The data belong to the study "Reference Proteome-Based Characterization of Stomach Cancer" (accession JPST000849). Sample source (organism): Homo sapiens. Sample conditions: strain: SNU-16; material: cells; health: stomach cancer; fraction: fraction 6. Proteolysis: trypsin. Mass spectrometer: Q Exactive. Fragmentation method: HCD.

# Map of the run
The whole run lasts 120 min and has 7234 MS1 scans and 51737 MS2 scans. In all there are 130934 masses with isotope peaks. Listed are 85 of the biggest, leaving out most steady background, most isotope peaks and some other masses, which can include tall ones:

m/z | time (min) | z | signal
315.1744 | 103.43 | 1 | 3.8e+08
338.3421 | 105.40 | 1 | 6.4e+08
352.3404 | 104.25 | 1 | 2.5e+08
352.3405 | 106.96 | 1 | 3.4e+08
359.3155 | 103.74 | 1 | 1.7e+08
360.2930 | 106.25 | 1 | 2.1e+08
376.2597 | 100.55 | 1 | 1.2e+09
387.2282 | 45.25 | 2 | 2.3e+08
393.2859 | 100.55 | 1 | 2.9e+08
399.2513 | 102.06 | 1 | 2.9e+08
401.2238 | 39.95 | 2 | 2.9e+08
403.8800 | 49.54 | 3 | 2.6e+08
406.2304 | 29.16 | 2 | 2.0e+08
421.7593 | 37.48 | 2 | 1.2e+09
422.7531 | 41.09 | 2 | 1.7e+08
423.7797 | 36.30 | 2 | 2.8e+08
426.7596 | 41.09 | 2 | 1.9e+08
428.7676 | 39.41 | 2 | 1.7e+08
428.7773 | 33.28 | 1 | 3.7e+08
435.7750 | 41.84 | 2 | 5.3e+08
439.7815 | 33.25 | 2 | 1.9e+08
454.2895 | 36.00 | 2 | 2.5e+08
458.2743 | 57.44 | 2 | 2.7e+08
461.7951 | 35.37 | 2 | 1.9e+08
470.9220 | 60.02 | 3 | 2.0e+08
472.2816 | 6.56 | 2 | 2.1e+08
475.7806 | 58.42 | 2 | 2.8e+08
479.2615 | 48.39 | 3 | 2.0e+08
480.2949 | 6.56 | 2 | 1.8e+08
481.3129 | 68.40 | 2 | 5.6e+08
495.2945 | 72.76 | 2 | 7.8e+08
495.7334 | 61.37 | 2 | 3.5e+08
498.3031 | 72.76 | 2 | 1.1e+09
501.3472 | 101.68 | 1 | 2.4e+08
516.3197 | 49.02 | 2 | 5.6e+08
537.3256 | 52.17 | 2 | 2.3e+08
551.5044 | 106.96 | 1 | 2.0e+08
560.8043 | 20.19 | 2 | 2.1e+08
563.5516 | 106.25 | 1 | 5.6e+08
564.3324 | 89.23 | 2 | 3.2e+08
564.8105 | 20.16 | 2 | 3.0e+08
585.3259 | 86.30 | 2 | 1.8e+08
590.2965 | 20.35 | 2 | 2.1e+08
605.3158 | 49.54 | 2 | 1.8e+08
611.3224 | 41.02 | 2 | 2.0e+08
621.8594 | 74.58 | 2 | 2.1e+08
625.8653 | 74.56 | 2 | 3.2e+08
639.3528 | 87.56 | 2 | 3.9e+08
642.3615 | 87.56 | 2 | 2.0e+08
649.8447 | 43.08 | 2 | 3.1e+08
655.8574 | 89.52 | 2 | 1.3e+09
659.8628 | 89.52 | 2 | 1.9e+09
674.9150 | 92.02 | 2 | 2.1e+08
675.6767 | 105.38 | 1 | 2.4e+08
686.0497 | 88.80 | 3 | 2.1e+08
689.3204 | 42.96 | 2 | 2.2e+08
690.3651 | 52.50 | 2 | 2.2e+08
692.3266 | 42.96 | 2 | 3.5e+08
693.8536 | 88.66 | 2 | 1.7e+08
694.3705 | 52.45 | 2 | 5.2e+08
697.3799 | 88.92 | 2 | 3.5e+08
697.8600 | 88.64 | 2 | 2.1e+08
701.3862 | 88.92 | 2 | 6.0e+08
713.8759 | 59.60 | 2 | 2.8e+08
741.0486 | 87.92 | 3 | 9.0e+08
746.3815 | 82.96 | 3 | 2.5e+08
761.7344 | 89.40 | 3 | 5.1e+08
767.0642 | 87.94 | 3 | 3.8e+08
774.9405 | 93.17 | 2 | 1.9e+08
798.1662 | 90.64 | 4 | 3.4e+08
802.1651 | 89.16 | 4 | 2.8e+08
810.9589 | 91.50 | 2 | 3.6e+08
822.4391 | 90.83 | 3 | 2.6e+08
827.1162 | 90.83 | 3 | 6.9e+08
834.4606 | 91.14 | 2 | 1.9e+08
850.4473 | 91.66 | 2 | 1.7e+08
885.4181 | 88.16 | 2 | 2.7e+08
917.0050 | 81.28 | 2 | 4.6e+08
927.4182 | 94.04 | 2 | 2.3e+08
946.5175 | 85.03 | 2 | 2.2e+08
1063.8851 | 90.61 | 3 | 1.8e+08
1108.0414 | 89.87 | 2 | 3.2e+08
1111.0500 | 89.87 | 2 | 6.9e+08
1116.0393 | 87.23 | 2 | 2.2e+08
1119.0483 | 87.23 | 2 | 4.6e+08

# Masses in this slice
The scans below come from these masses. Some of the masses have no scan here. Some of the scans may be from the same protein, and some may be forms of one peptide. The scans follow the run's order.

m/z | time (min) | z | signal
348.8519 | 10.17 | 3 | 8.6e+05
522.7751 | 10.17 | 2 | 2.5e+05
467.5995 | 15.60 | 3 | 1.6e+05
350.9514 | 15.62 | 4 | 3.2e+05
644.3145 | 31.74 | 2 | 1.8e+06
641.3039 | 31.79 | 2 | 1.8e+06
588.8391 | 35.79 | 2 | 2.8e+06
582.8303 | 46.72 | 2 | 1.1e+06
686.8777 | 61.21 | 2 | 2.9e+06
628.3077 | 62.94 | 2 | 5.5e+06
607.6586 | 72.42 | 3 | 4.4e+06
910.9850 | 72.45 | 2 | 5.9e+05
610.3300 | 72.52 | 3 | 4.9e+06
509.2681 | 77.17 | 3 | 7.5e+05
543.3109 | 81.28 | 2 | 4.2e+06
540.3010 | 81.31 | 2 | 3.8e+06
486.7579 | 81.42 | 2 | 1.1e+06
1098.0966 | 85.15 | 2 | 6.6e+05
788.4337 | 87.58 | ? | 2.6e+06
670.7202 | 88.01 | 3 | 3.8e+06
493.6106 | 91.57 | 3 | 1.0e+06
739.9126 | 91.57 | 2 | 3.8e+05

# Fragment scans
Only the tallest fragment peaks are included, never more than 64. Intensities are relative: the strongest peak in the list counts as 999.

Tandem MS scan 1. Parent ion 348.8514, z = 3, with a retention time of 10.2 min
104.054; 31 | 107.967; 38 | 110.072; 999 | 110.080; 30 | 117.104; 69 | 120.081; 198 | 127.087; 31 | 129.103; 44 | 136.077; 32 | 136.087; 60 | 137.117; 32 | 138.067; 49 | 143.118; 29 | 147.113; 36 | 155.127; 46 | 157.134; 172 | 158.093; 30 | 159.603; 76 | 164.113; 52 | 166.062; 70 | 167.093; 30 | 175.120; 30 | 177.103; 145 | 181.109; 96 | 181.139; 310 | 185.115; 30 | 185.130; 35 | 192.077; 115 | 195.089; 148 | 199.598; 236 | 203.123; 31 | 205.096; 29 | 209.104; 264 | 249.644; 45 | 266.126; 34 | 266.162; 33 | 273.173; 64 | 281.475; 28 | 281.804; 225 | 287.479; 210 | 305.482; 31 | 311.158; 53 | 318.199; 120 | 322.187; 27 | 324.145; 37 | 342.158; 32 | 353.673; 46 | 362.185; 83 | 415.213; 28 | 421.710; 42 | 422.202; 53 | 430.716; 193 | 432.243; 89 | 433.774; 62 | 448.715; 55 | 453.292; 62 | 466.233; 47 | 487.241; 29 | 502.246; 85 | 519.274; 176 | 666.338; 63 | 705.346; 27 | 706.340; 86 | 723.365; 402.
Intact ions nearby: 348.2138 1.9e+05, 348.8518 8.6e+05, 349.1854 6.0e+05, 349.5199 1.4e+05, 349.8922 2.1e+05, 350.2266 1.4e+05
Top hit: LAHGFSNHR[Label:13C(6)]
Conf.: very likely, 90%
Source protein: E3 ubiquitin-protein ligase HUWE1 (HUWE1, Q7Z6Z7)
Marked peaks:
y1+ 181.14
y2+ 318.20
y2++ 159.60
y3+ 432.24
y4+ 519.27
y5+ 666.34
y6+ 723.37
y6++ 362.19
y7++ 430.72
y7+++ 287.48
y8++ 466.23
y8+++ 311.16
b2+ 185.13
b3+ 322.19
y1-NH3+ 164.11
y3-NH3+ 415.21
y4-NH3+ 502.25
y6-H2O+ 705.35
y6-NH3+ 706.34
y6-NH3++ 353.67
y7-H2O++ 421.71
y7-NH3++ 422.20
a2+ 157.13
int. HG-CO 167.09
int. GF-CO 177.10
int. AH-CO 181.11
int. HG 195.09
int. GF 205.10
int. AH 209.10
int. AHG 266.13
int. HGF 342.16
Imm-H 110.07
Imm-F 120.08

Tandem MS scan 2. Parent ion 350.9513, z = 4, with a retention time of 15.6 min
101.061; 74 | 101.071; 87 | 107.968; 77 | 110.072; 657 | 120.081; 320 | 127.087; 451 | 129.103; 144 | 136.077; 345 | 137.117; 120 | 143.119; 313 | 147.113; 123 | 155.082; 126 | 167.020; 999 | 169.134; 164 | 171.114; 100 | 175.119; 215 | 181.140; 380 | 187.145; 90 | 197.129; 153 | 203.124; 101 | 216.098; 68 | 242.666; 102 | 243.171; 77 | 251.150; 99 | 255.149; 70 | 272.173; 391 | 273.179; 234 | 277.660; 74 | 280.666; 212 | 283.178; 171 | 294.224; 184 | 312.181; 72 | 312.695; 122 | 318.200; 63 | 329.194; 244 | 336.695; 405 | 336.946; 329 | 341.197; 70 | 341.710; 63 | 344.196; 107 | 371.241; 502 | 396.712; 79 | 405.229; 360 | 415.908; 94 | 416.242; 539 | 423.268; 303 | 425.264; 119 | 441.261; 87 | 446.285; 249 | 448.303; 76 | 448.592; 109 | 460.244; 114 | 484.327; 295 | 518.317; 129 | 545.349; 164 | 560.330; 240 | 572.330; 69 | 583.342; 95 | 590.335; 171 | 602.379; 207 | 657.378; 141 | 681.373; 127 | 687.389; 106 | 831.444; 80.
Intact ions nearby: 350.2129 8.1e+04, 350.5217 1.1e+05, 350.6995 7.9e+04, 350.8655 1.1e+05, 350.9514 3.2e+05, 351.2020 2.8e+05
Top hit: GPGR[Label:13C(6)]PVSSPHELR[Label:13C(6)]
Conf.: near certain, 99%
Source protein: Protein SPT2 homolog (SPTY2D1, Q68D10)
Marked peaks:
y1+ 181.14
y2+ 294.22
y3+ 423.27
y4+ 560.33
y4++ 280.67
y7+ 831.44
y11+++ 416.24
y12+++ 448.59
y12++++ 336.70
b2+ 155.08
b7+ 657.38
b7++ 329.19
a2+ 127.09
int. R[Label:13C(6)]PVS 446.29
Imm-H 110.07
y12++++ isotope 336.95

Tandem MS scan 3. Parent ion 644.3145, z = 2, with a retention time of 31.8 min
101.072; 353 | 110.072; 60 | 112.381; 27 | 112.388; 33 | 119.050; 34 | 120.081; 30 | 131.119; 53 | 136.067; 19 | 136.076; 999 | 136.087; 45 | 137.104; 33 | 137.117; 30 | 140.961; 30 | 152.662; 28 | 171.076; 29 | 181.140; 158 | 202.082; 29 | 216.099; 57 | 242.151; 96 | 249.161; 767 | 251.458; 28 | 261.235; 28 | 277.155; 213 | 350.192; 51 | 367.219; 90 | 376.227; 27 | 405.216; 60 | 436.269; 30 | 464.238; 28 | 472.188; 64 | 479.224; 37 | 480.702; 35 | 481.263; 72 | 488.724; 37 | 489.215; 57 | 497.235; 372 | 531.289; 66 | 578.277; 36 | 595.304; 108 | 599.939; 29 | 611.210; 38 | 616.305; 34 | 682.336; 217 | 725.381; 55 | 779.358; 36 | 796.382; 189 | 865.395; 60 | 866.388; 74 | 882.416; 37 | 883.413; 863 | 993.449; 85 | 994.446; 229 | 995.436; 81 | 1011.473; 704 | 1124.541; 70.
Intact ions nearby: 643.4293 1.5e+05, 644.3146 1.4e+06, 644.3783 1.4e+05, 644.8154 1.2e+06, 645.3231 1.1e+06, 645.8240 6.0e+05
Top hit: YLQSNSNNWR[Label:13C(6)]
Conf.: near certain, 99%
Source protein: E3 ubiquitin-protein ligase HUWE1 (HUWE1, Q7Z6Z7)
Marked peaks:
y1+ 181.14
y2+ 367.22
y3+ 481.26
y4+ 595.30
y5+ 682.34
y6+ 796.38
y7+ 883.41
y8+ 1011.47
b2+ 277.16
b3+ 405.22
y2-NH3+ 350.19
y3-NH3+ 464.24
y4-NH3+ 578.28
y6-NH3+ 779.36
y7-H2O+ 865.40
y7-NH3+ 866.39
y8-NH3+ 994.45
y8-H2O++ 497.24
a2+ 249.16
int. SN 202.08
int. QS 216.10
int. LQ 242.15
Imm-Q 101.07
Imm-Y 136.08

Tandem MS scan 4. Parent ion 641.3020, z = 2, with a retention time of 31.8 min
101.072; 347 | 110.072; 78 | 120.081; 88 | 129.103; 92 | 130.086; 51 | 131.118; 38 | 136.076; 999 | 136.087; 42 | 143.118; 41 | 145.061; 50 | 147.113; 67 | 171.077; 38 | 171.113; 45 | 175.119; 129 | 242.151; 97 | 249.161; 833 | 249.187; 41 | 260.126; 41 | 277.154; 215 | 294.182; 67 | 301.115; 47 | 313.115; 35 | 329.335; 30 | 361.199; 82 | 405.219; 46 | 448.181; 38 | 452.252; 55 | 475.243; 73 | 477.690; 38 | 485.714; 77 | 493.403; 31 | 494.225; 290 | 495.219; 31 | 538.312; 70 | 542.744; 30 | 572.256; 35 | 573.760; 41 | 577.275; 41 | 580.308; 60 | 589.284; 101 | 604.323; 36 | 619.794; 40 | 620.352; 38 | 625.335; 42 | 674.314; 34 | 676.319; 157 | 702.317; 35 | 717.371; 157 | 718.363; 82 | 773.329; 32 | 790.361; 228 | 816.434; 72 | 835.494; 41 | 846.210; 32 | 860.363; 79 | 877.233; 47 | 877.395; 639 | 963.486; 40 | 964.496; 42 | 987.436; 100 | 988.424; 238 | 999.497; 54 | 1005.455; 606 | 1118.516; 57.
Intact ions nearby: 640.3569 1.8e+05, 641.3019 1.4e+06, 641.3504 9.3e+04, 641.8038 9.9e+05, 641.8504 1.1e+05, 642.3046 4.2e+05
Relative to scan 3, this peptide measures about 6.02 Da lighter. The peaks in common include scan 3's b2+ and b3+. Moved by the same mass: that scan's y1+ to 175.12, y2+ to 361.20, y3+ to 475.24, y4+ to 589.28, y5+ to 676.32.
Top hit: YLQSNSNNWR
Conf.: near certain, 99%
Source protein: E3 ubiquitin-protein ligase HUWE1 (HUWE1, Q7Z6Z7)
Marked peaks:
y1+ 175.12
y2+ 361.20
y3+ 475.24
y4+ 589.28
y5+ 676.32
y6+ 790.36
y7+ 877.40
y8+ 1005.46
b2+ 277.15
b3+ 405.22
y4-NH3+ 572.26
y6-NH3+ 773.33
y7-NH3+ 860.36
y8-H2O+ 987.44
y8-NH3+ 988.42
y8-H2O++ 494.23
a2+ 249.16
int. LQ 242.15
Imm-Q 101.07
Imm-Y 136.08
Further peaks fit a co-eluting peptide: SGSSFVHQASFK [z=2] - b2+ 145.06, y1+ 147.11, y2+ 294.18, y4+ 452.25, y5+ 580.31, y6+ 717.37, y7+ 816.43

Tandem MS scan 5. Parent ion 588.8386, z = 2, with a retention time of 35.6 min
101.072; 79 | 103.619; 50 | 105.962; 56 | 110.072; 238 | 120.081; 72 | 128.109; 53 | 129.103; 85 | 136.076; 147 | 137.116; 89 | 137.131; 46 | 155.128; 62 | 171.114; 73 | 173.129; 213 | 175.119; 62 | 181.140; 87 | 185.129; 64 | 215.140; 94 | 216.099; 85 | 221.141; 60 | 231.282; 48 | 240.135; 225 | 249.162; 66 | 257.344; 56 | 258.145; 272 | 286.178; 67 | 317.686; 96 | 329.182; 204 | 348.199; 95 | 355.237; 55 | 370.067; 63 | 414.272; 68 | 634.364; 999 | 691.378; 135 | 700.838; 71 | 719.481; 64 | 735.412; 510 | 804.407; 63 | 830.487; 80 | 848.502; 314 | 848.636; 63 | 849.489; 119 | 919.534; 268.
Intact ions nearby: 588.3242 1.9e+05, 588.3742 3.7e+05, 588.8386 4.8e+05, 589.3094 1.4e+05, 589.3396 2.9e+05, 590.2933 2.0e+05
Top hit: ASVALTPTAPSR[Label:13C(6)]
Conf.: very likely, 90%
Source protein: Protein ITPRID2 (ITPRID2, P28290)
Marked peaks:
y1+ 181.14
y6+ 634.36
y6++ 317.69
y7+ 735.41
y8+ 848.50
y9+ 919.53
b3+ 258.15
b4+ 329.18
y3-NH3+ 348.20
y8-H2O+ 830.49
b3-H2O+ 240.14
int. VA 171.11
int. AL 185.13
int. LT 215.14
int. ALT 286.18

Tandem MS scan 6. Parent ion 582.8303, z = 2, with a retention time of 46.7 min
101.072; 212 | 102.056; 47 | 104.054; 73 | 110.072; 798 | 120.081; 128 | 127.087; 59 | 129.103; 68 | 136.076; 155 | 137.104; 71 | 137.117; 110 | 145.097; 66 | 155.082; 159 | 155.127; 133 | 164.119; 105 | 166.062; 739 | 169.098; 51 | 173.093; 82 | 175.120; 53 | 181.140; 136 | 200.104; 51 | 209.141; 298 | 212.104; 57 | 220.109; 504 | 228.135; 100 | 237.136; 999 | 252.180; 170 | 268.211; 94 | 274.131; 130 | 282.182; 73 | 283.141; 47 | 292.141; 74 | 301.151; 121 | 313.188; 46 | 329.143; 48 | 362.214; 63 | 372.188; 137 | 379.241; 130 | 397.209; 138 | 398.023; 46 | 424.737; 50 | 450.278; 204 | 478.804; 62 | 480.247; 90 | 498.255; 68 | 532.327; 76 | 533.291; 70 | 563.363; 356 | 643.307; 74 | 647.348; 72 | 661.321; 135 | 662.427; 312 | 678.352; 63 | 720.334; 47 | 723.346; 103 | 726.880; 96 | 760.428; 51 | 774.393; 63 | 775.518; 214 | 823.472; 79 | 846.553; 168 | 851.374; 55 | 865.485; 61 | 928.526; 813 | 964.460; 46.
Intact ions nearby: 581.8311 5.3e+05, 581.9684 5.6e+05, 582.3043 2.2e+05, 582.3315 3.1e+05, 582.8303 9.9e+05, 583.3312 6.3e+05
Top hit: VHPALDTYIK[Label:13C(6)15N(2)]
Conf.: near certain, 99%
Source protein: Testis-expressed protein 264 (TEX264, Q9Y6I9)
Marked peaks:
y1+ 155.13
y2+ 268.21
y4+ 532.33
y5+ 647.35
y6+ 760.43
y8+ 928.53
y9++ 533.29
b2+ 237.14
y1-H2O+ 137.12
a2+ 209.14
int. PAL 282.18
int. PALD 397.21
int. PALDT 498.26
int. PALDTY 661.32
Imm-H 110.07
Imm-Y 136.08

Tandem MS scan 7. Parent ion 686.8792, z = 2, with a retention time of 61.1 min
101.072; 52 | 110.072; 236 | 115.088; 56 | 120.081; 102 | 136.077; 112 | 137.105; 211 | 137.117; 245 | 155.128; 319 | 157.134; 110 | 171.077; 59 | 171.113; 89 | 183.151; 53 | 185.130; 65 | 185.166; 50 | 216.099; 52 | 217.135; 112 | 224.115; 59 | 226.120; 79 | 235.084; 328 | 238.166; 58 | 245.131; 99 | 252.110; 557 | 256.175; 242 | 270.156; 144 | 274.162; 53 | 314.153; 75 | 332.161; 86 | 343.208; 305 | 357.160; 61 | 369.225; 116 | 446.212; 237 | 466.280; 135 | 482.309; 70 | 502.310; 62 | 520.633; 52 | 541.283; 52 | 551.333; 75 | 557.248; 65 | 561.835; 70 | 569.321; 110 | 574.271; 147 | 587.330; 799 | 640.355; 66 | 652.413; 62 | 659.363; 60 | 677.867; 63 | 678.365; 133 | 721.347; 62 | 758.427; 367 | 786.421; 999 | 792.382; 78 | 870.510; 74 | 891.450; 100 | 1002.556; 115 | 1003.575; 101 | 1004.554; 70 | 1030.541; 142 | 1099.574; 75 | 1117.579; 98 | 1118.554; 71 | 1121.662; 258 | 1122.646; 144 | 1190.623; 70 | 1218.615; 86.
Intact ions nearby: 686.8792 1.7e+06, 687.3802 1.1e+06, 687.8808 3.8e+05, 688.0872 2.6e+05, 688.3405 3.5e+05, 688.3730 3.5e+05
Top hit: NHPQMIAVLVDK[Label:13C(6)15N(2)]
Conf.: near certain, 99%
Source protein: Nuclear cap-binding protein subunit 1 (NCBP1, Q09161)
Marked peaks:
y1+ 155.13
y2+ 270.16
y3+ 369.23
y4+ 482.31
y6+ 652.41
y10+ 1121.66
b2+ 252.11
b6+ 721.35
b7+ 792.38
b8+ 891.45
b9+ 1004.55
b11+ 1218.62
y1-H2O+ 137.12
b2-NH3+ 235.08
a2+ 224.12
precursor-H2O++ 677.87
precursor-NH3++ 678.37
int. PQM 357.16
int. PQMIA 541.28
int. PQMIAV 640.36
Imm-Q 101.07
Imm-H 110.07

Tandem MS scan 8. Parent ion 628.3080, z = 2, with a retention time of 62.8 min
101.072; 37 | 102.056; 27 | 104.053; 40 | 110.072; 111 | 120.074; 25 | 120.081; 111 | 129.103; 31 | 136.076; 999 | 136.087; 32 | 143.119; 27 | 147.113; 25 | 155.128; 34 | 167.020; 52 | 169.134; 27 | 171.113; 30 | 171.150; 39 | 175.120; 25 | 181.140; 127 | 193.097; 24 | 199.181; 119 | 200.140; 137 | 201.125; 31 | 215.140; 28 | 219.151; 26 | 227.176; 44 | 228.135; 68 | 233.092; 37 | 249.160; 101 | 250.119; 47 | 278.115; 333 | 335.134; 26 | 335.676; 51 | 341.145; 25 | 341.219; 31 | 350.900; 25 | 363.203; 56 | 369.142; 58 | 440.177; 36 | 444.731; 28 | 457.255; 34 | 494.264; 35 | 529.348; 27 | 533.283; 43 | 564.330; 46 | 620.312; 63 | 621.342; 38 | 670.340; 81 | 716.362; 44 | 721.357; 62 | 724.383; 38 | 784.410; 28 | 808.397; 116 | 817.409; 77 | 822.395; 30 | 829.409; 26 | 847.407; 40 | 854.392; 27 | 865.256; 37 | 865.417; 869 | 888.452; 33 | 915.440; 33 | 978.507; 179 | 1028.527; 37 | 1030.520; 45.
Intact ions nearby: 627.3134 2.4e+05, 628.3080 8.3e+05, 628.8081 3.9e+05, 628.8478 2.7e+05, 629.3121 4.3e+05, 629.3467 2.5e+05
Top hit: GGYIGSTYFER[Label:13C(6)]
Conf.: near certain, 99%
Source protein: NEDD8-conjugating enzyme Ubc12 (UBE2M, P61081)
Marked peaks:
y1+ 181.14
y3+ 457.26
y4+ 620.31
y5+ 721.36
y6+ 808.40
y7+ 865.42
y8+ 978.51
b3+ 278.12
y7-H2O+ 847.41
a3+ 250.12
int. IG-CO 143.12
int. IG 171.11
Imm-E 102.06
Imm-F 120.08
Imm-Y 136.08

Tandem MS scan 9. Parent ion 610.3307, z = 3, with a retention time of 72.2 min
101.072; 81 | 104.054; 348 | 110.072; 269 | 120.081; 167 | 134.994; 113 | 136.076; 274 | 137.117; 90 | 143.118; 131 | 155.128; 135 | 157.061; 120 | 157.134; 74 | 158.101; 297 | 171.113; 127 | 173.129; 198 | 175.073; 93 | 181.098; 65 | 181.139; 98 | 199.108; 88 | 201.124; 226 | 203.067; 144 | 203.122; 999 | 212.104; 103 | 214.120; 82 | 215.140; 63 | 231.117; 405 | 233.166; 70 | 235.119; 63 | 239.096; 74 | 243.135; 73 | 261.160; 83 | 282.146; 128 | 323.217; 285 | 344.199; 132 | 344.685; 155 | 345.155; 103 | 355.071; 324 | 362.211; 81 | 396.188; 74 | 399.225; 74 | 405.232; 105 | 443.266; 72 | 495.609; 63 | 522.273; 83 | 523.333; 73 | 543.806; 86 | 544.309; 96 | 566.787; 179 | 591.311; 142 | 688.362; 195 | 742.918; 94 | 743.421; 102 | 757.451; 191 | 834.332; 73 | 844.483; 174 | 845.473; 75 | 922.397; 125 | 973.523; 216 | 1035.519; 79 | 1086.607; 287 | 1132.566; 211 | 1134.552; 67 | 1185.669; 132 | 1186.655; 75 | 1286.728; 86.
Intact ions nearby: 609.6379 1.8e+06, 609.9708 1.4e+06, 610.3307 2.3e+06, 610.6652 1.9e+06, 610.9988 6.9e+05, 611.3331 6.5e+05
Top hit: MVNPTTVLESPHSLPAK[Label:13C(6)15N(2)]
Conf.: near certain, 99%
Source protein: E3 ubiquitin-protein ligase HUWE1 (HUWE1, Q7Z6Z7)
Marked peaks:
y1+ 155.13
y3+ 323.22
y5+ 523.33
y7+ 757.45
y8+ 844.48
y9+ 973.52
y10+ 1086.61
y10++ 543.81
y11+ 1185.67
y12+ 1286.73
y14++ 742.92
b2+ 231.12
b3+ 345.16
y1-H2O+ 137.12
a2+ 203.12
int. PT-CO 171.11
int. TV-CO 173.13
int. PT-H2O 181.10
int. PT 199.11
int. TV 201.12
int. NP 212.10
int. VN 214.12
int. LE-CO 215.14
int. PH 235.12
int. LE 243.14
int. PTTV 399.23
Imm-M 104.05
Imm-H 110.07
y10++ isotope 544.31
y14++ isotope 743.42

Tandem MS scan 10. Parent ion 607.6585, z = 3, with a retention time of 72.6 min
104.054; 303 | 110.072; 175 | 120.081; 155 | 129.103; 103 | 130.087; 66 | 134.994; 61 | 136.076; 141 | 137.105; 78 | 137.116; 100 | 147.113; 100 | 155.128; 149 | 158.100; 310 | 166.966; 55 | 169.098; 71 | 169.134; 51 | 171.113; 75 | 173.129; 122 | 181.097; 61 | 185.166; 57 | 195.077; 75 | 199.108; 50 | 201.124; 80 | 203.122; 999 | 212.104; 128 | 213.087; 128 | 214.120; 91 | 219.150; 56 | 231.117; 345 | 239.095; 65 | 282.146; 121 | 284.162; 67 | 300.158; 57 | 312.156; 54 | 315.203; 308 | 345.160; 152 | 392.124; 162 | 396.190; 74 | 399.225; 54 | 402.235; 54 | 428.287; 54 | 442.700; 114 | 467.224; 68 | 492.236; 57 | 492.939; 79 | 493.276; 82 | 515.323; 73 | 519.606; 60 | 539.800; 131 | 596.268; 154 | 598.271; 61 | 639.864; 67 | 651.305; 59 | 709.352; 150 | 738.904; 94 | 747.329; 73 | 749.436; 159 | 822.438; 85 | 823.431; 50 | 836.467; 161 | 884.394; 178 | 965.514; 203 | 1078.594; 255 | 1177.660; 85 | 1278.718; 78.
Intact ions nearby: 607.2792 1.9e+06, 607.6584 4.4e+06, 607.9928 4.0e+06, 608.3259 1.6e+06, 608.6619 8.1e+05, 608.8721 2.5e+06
Relative to scan 9, this peptide measures about 8.02 Da lighter. Recurring here: scan 9's b2+ and b3+. Shifted by that mass: that scan's y1+ to 147.11, y3+ to 315.20, y5+ to 515.32, y7+ to 749.44, y8+ to 836.47.
Top hit: MVNPTTVLESPHSLPAK
Conf.: near certain, 99%
Source protein: E3 ubiquitin-protein ligase HUWE1 (HUWE1, Q7Z6Z7)
Marked peaks:
y1+ 147.11
y3+ 315.20
y4+ 428.29
y5+ 515.32
y7+ 749.44
y8+ 836.47
y9+ 965.51
y10+ 1078.59
y10++ 539.80
y11+ 1177.66
y12+ 1278.72
y12++ 639.86
y14++ 738.90
y14+++ 492.94
b2+ 231.12
b3+ 345.16
y1-H2O+ 129.10
y1-NH3+ 130.09
y2-NH3+ 201.12
a2+ 203.12
int. PA 169.10
int. PT-CO 171.11
int. PT-H2O 181.10
int. PT 199.11
int. NP 212.10
int. VN 214.12
int. PTT-H2O 282.15
int. PTT 300.16
int. PTTV 399.23
Imm-M 104.05
Imm-H 110.07
y14+++ isotope 493.28

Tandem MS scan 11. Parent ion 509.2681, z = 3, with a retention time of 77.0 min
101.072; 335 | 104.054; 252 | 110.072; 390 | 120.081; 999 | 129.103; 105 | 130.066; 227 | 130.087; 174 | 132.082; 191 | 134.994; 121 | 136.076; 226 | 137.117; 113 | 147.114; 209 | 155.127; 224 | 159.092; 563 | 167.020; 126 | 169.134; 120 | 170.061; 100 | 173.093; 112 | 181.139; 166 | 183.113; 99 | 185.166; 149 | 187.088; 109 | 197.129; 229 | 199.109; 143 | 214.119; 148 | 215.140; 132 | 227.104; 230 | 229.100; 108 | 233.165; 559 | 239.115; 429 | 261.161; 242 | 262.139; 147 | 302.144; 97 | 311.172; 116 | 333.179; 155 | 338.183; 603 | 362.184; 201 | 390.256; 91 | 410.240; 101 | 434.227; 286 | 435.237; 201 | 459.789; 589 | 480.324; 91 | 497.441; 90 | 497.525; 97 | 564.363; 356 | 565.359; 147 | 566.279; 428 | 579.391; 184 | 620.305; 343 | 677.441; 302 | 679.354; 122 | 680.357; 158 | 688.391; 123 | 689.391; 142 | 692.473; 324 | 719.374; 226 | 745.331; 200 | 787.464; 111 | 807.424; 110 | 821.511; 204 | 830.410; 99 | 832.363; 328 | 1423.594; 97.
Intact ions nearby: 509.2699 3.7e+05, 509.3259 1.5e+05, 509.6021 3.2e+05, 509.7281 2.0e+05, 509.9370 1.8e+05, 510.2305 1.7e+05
Top hit: THVPMLQVWTADK
Conf.: near certain, 99%
Source protein: Nuclear cap-binding protein subunit 1 (NCBP1, Q09161)
Marked peaks:
y1+ 147.11
y2+ 262.14
y3+ 333.18
y4+ 434.23
y5+ 620.31
y6+ 719.37
b2+ 239.12
b3+ 338.18
b4+ 435.24
b5+ 566.28
b6+ 679.35
b7+ 807.42
y1-H2O+ 129.10
y1-NH3+ 130.09
y5-NH3++ 302.14
y7-NH3+ 830.41
Imm-Q 101.07
Imm-M 104.05
Imm-H 110.07
Imm-W 159.09

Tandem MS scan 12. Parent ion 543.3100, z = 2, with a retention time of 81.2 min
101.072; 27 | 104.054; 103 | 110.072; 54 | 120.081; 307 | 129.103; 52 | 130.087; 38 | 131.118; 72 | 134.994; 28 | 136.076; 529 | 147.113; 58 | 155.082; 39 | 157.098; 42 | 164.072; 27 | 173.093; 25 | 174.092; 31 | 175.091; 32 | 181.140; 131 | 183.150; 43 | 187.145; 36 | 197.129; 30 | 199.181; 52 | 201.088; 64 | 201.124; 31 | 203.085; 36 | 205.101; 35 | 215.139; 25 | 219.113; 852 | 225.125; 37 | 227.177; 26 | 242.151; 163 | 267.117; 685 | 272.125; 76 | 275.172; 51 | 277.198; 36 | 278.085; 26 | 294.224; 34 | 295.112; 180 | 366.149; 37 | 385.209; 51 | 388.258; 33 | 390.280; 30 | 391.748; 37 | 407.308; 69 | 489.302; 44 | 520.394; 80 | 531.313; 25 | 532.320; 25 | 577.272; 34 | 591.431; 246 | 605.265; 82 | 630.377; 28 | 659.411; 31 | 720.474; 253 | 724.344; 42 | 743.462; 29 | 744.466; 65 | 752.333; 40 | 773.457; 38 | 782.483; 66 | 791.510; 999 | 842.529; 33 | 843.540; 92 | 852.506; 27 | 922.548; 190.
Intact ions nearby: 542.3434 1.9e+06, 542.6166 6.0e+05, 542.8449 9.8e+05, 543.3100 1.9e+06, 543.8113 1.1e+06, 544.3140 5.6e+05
Top hit: YMAEALLLR[Label:13C(6)]
Conf.: near certain, 99%
Source protein: Mitochondrial import receptor subunit TOM70 (TOMM70, O94826)
Marked peaks:
y1+ 181.14
y2+ 294.22
y3+ 407.31
y4+ 520.39
y5+ 591.43
y6+ 720.47
y7+ 791.51
y8+ 922.55
b2+ 295.11
b3+ 366.15
y2-NH3+ 277.20
y3-NH3+ 390.28
a2+ 267.12
int. AE-CO 173.09
int. MA-CO 175.09
int. LL-CO 199.18
int. AE 201.09
int. MA 203.09
int. LL 227.18
int. AEA 272.13
int. AEAL 385.21
Imm-M 104.05
Imm-Y 136.08

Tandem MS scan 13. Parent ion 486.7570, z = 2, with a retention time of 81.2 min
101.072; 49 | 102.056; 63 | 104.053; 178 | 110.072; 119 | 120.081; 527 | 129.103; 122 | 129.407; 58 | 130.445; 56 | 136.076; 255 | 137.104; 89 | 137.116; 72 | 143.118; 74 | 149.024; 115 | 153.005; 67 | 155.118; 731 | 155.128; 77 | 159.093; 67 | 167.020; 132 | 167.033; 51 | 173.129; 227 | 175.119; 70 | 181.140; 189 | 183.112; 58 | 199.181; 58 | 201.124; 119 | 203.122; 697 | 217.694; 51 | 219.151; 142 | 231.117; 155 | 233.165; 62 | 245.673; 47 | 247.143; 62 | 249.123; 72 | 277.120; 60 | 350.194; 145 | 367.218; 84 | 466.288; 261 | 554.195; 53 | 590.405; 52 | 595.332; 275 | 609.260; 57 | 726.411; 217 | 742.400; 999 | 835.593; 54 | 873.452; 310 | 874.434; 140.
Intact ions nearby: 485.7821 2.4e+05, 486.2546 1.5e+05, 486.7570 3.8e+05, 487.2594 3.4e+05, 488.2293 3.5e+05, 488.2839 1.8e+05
Top hit: VMFEVWR[Label:13C(6)]
Conf.: near certain, 99%
Source protein: Nuclear cap-binding protein subunit 1 (NCBP1, Q09161)
Marked peaks:
y1+ 181.14
y2+ 367.22
y3+ 466.29
y4+ 595.33
y5+ 742.40
b2+ 231.12
a2+ 203.12
a3+ 350.19
int. FE-CO 249.12
int. FE 277.12
Imm-E 102.06
Imm-M 104.05
Imm-F 120.08
Imm-W 159.09

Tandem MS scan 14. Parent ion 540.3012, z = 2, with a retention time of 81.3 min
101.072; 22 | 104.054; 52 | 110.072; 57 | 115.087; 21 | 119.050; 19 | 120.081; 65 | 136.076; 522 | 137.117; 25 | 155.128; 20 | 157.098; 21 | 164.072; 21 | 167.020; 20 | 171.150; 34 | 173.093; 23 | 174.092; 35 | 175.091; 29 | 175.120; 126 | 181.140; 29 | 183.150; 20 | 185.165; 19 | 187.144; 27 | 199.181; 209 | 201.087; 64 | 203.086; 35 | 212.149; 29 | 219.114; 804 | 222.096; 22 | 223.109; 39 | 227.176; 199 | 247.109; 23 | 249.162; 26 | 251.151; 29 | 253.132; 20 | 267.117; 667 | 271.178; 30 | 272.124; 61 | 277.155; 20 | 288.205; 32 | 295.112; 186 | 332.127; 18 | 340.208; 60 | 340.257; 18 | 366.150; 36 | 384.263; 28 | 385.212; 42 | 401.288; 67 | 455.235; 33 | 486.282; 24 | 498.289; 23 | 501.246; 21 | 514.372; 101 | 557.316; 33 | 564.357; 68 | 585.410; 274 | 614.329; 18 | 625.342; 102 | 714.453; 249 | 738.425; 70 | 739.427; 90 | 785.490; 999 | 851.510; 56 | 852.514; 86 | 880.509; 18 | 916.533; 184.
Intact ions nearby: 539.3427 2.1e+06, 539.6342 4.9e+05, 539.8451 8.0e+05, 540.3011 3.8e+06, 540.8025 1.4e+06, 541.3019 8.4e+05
Against scan 12, this peptide measures about 6.02 Da lighter. Recurring here: that scan's b2+ and b3+. Moved by the same mass: scan 12's y1+ to 175.12, y2+ to 288.21, y3+ to 401.29, y4+ to 514.37, y5+ to 585.41.
Top hit: YMAEALLLR
Conf.: near certain, 99%
Source protein: Mitochondrial import receptor subunit TOM70 (TOMM70, O94826)
Marked peaks:
y1+ 175.12
y2+ 288.21
y3+ 401.29
y4+ 514.37
y5+ 585.41
y6+ 714.45
y7+ 785.49
y8+ 916.53
b2+ 295.11
b3+ 366.15
y2-NH3+ 271.18
y3-NH3+ 384.26
a2+ 267.12
int. AE-CO 173.09
int. MA-CO 175.09
int. LL-CO 199.18
int. AE 201.09
int. MA 203.09
int. LL 227.18
int. AEA 272.12
int. MAE 332.13
int. AEAL 385.21
Imm-M 104.05
Imm-Y 136.08

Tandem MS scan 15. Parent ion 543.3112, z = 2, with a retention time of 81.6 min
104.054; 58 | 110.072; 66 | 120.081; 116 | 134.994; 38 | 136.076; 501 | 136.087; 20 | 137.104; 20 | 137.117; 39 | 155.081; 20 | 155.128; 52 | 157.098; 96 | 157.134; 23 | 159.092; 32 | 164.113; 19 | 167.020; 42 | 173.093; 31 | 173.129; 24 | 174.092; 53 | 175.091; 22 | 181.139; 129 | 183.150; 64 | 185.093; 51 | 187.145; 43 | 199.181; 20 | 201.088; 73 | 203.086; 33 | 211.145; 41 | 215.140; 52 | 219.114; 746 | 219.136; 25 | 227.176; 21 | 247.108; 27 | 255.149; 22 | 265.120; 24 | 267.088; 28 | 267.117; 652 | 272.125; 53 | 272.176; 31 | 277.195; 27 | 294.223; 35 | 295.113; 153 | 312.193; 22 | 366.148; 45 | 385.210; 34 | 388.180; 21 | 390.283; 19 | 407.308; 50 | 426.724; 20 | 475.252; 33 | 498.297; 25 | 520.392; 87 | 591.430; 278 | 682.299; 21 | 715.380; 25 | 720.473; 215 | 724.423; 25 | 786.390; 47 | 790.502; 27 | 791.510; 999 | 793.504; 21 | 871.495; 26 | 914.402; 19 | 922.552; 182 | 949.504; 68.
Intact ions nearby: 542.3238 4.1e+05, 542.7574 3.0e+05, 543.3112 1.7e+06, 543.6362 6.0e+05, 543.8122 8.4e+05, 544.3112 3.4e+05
The same precursor as scan 12 and at about the same time. Recurring here: that scan's y1+, y2+, y3+, y4+, y5+, y6+, y7+ and y8+.
Top hit: YMAEALLLR[Label:13C(6)]
Conf.: near certain, 99%
Source protein: Mitochondrial import receptor subunit TOM70 (TOMM70, O94826)
Marked peaks:
y1+ 181.14
y2+ 294.22
y3+ 407.31
y4+ 520.39
y5+ 591.43
y6+ 720.47
y7+ 791.51
y8+ 922.55
b2+ 295.11
b3+ 366.15
y1-NH3+ 164.11
y2-NH3+ 277.20
y3-NH3+ 390.28
a2+ 267.12
int. AE-CO 173.09
int. MA-CO 175.09
int. LL-CO 199.18
int. AE 201.09
int. MA 203.09
int. LL 227.18
int. AEA 272.13
int. AEAL 385.21
Imm-M 104.05
Imm-Y 136.08

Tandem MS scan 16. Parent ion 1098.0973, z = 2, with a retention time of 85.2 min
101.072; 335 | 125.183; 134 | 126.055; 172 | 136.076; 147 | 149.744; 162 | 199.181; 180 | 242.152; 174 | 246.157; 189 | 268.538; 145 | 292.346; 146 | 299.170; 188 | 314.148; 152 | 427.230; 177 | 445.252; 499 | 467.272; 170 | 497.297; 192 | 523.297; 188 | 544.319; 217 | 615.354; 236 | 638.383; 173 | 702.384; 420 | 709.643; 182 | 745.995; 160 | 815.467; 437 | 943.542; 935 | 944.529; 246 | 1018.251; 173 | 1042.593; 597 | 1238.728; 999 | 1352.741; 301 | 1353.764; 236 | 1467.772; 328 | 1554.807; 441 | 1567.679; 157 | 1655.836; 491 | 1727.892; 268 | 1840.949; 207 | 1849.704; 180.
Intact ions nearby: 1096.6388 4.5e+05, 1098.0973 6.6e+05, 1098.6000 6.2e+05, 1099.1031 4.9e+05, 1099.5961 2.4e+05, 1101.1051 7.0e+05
Top hit: ILQNATSDNPVVQLSAVQAAR
Conf.: near certain, 99%
Source protein: Importin subunit alpha-4 (KPNA3, O00505)
Marked peaks:
y2+ 246.16
y4+ 445.25
y5+ 544.32
y6+ 615.35
y7+ 702.38
y8+ 815.47
y9+ 943.54
y10+ 1042.59
y12+ 1238.73
y13+ 1352.74
y14+ 1467.77
y15+ 1554.81
y16+ 1655.84
y18+ 1840.95
b5-NH3+ 523.30
a2+ 199.18
int. AVQ 299.17
int. LQNA 427.23
Imm-Q 101.07

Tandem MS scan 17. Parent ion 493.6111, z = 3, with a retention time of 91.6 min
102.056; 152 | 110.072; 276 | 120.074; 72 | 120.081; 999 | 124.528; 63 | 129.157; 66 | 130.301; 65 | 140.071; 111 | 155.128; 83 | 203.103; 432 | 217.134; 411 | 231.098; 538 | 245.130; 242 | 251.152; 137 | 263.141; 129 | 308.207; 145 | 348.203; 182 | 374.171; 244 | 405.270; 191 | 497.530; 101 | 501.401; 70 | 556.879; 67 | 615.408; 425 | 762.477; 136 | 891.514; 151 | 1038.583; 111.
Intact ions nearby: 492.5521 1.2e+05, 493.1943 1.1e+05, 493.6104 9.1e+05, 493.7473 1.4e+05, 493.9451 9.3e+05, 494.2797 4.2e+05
Top hit: TEIPFEFPLHLK[Label:13C(6)15N(2)]
Conf.: near certain, 99%
Source protein: Vacuolar protein sorting-associated protein 26C (VPS26C, O14972)
Marked peaks:
y1+ 155.13
y3+ 405.27
y5+ 615.41
y5++ 308.21
y6+ 762.48
y7+ 891.51
y8+ 1038.58
b2+ 231.10
a2+ 203.10
int. PF-CO 217.13
int. PF 245.13
int. LH 251.15
int. PLH 348.20
int. PFE 374.17
Imm-E 102.06
Imm-H 110.07
Imm-F 120.08

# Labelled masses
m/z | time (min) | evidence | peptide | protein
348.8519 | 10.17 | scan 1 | LAHGFSNHR[Label:13C(6)] | HUWE1
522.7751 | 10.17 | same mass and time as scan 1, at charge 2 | LAHGFSNHR[Label:13C(6)] | HUWE1
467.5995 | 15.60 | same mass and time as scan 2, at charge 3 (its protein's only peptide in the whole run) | GPGR[Label:13C(6)]PVSSPHELR[Label:13C(6)] | SPTY2D1 (rests on one peptide)
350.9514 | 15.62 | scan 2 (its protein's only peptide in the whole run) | GPGR[Label:13C(6)]PVSSPHELR[Label:13C(6)] | SPTY2D1 (rests on one peptide)
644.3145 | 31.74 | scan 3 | YLQSNSNNWR[Label:13C(6)] | HUWE1
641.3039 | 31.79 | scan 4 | YLQSNSNNWR | HUWE1
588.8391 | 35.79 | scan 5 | ASVALTPTAPSR[Label:13C(6)] | ITPRID2
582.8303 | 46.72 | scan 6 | VHPALDTYIK[Label:13C(6)15N(2)] | TEX264
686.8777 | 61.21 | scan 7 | NHPQMIAVLVDK[Label:13C(6)15N(2)] | NCBP1
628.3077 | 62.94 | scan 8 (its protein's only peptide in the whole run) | GGYIGSTYFER[Label:13C(6)] | UBE2M (rests on one peptide)
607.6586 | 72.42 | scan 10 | MVNPTTVLESPHSLPAK | HUWE1
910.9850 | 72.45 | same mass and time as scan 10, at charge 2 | MVNPTTVLESPHSLPAK | HUWE1
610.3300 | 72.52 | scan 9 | MVNPTTVLESPHSLPAK[Label:13C(6)15N(2)] | HUWE1
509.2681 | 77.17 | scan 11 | THVPMLQVWTADK | NCBP1
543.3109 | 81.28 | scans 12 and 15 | YMAEALLLR[Label:13C(6)] | TOMM70
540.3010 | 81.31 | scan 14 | YMAEALLLR | TOMM70
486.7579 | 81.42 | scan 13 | VMFEVWR[Label:13C(6)] | NCBP1
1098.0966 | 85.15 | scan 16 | ILQNATSDNPVVQLSAVQAAR | KPNA3
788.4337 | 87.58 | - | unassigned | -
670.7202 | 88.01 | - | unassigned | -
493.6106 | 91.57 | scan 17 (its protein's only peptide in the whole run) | TEIPFEFPLHLK[Label:13C(6)15N(2)] | VPS26C (rests on one peptide)
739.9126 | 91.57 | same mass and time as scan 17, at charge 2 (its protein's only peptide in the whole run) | TEIPFEFPLHLK[Label:13C(6)15N(2)] | VPS26C (rests on one peptide)

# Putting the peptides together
- Scans 1, 3, 4, 9 and 10: 3 peptides of E3 ubiquitin-protein ligase HUWE1 (HUWE1, Q7Z6Z7). These scans cover residues 263-271, 1209-1225 and 1609-1618 of its 4374 residues.
- Scans 7, 11 and 13: 3 peptides of Nuclear cap-binding protein subunit 1 (NCBP1, Q09161). These scans cover residues 209-221 and 589-607 of its 790 residues.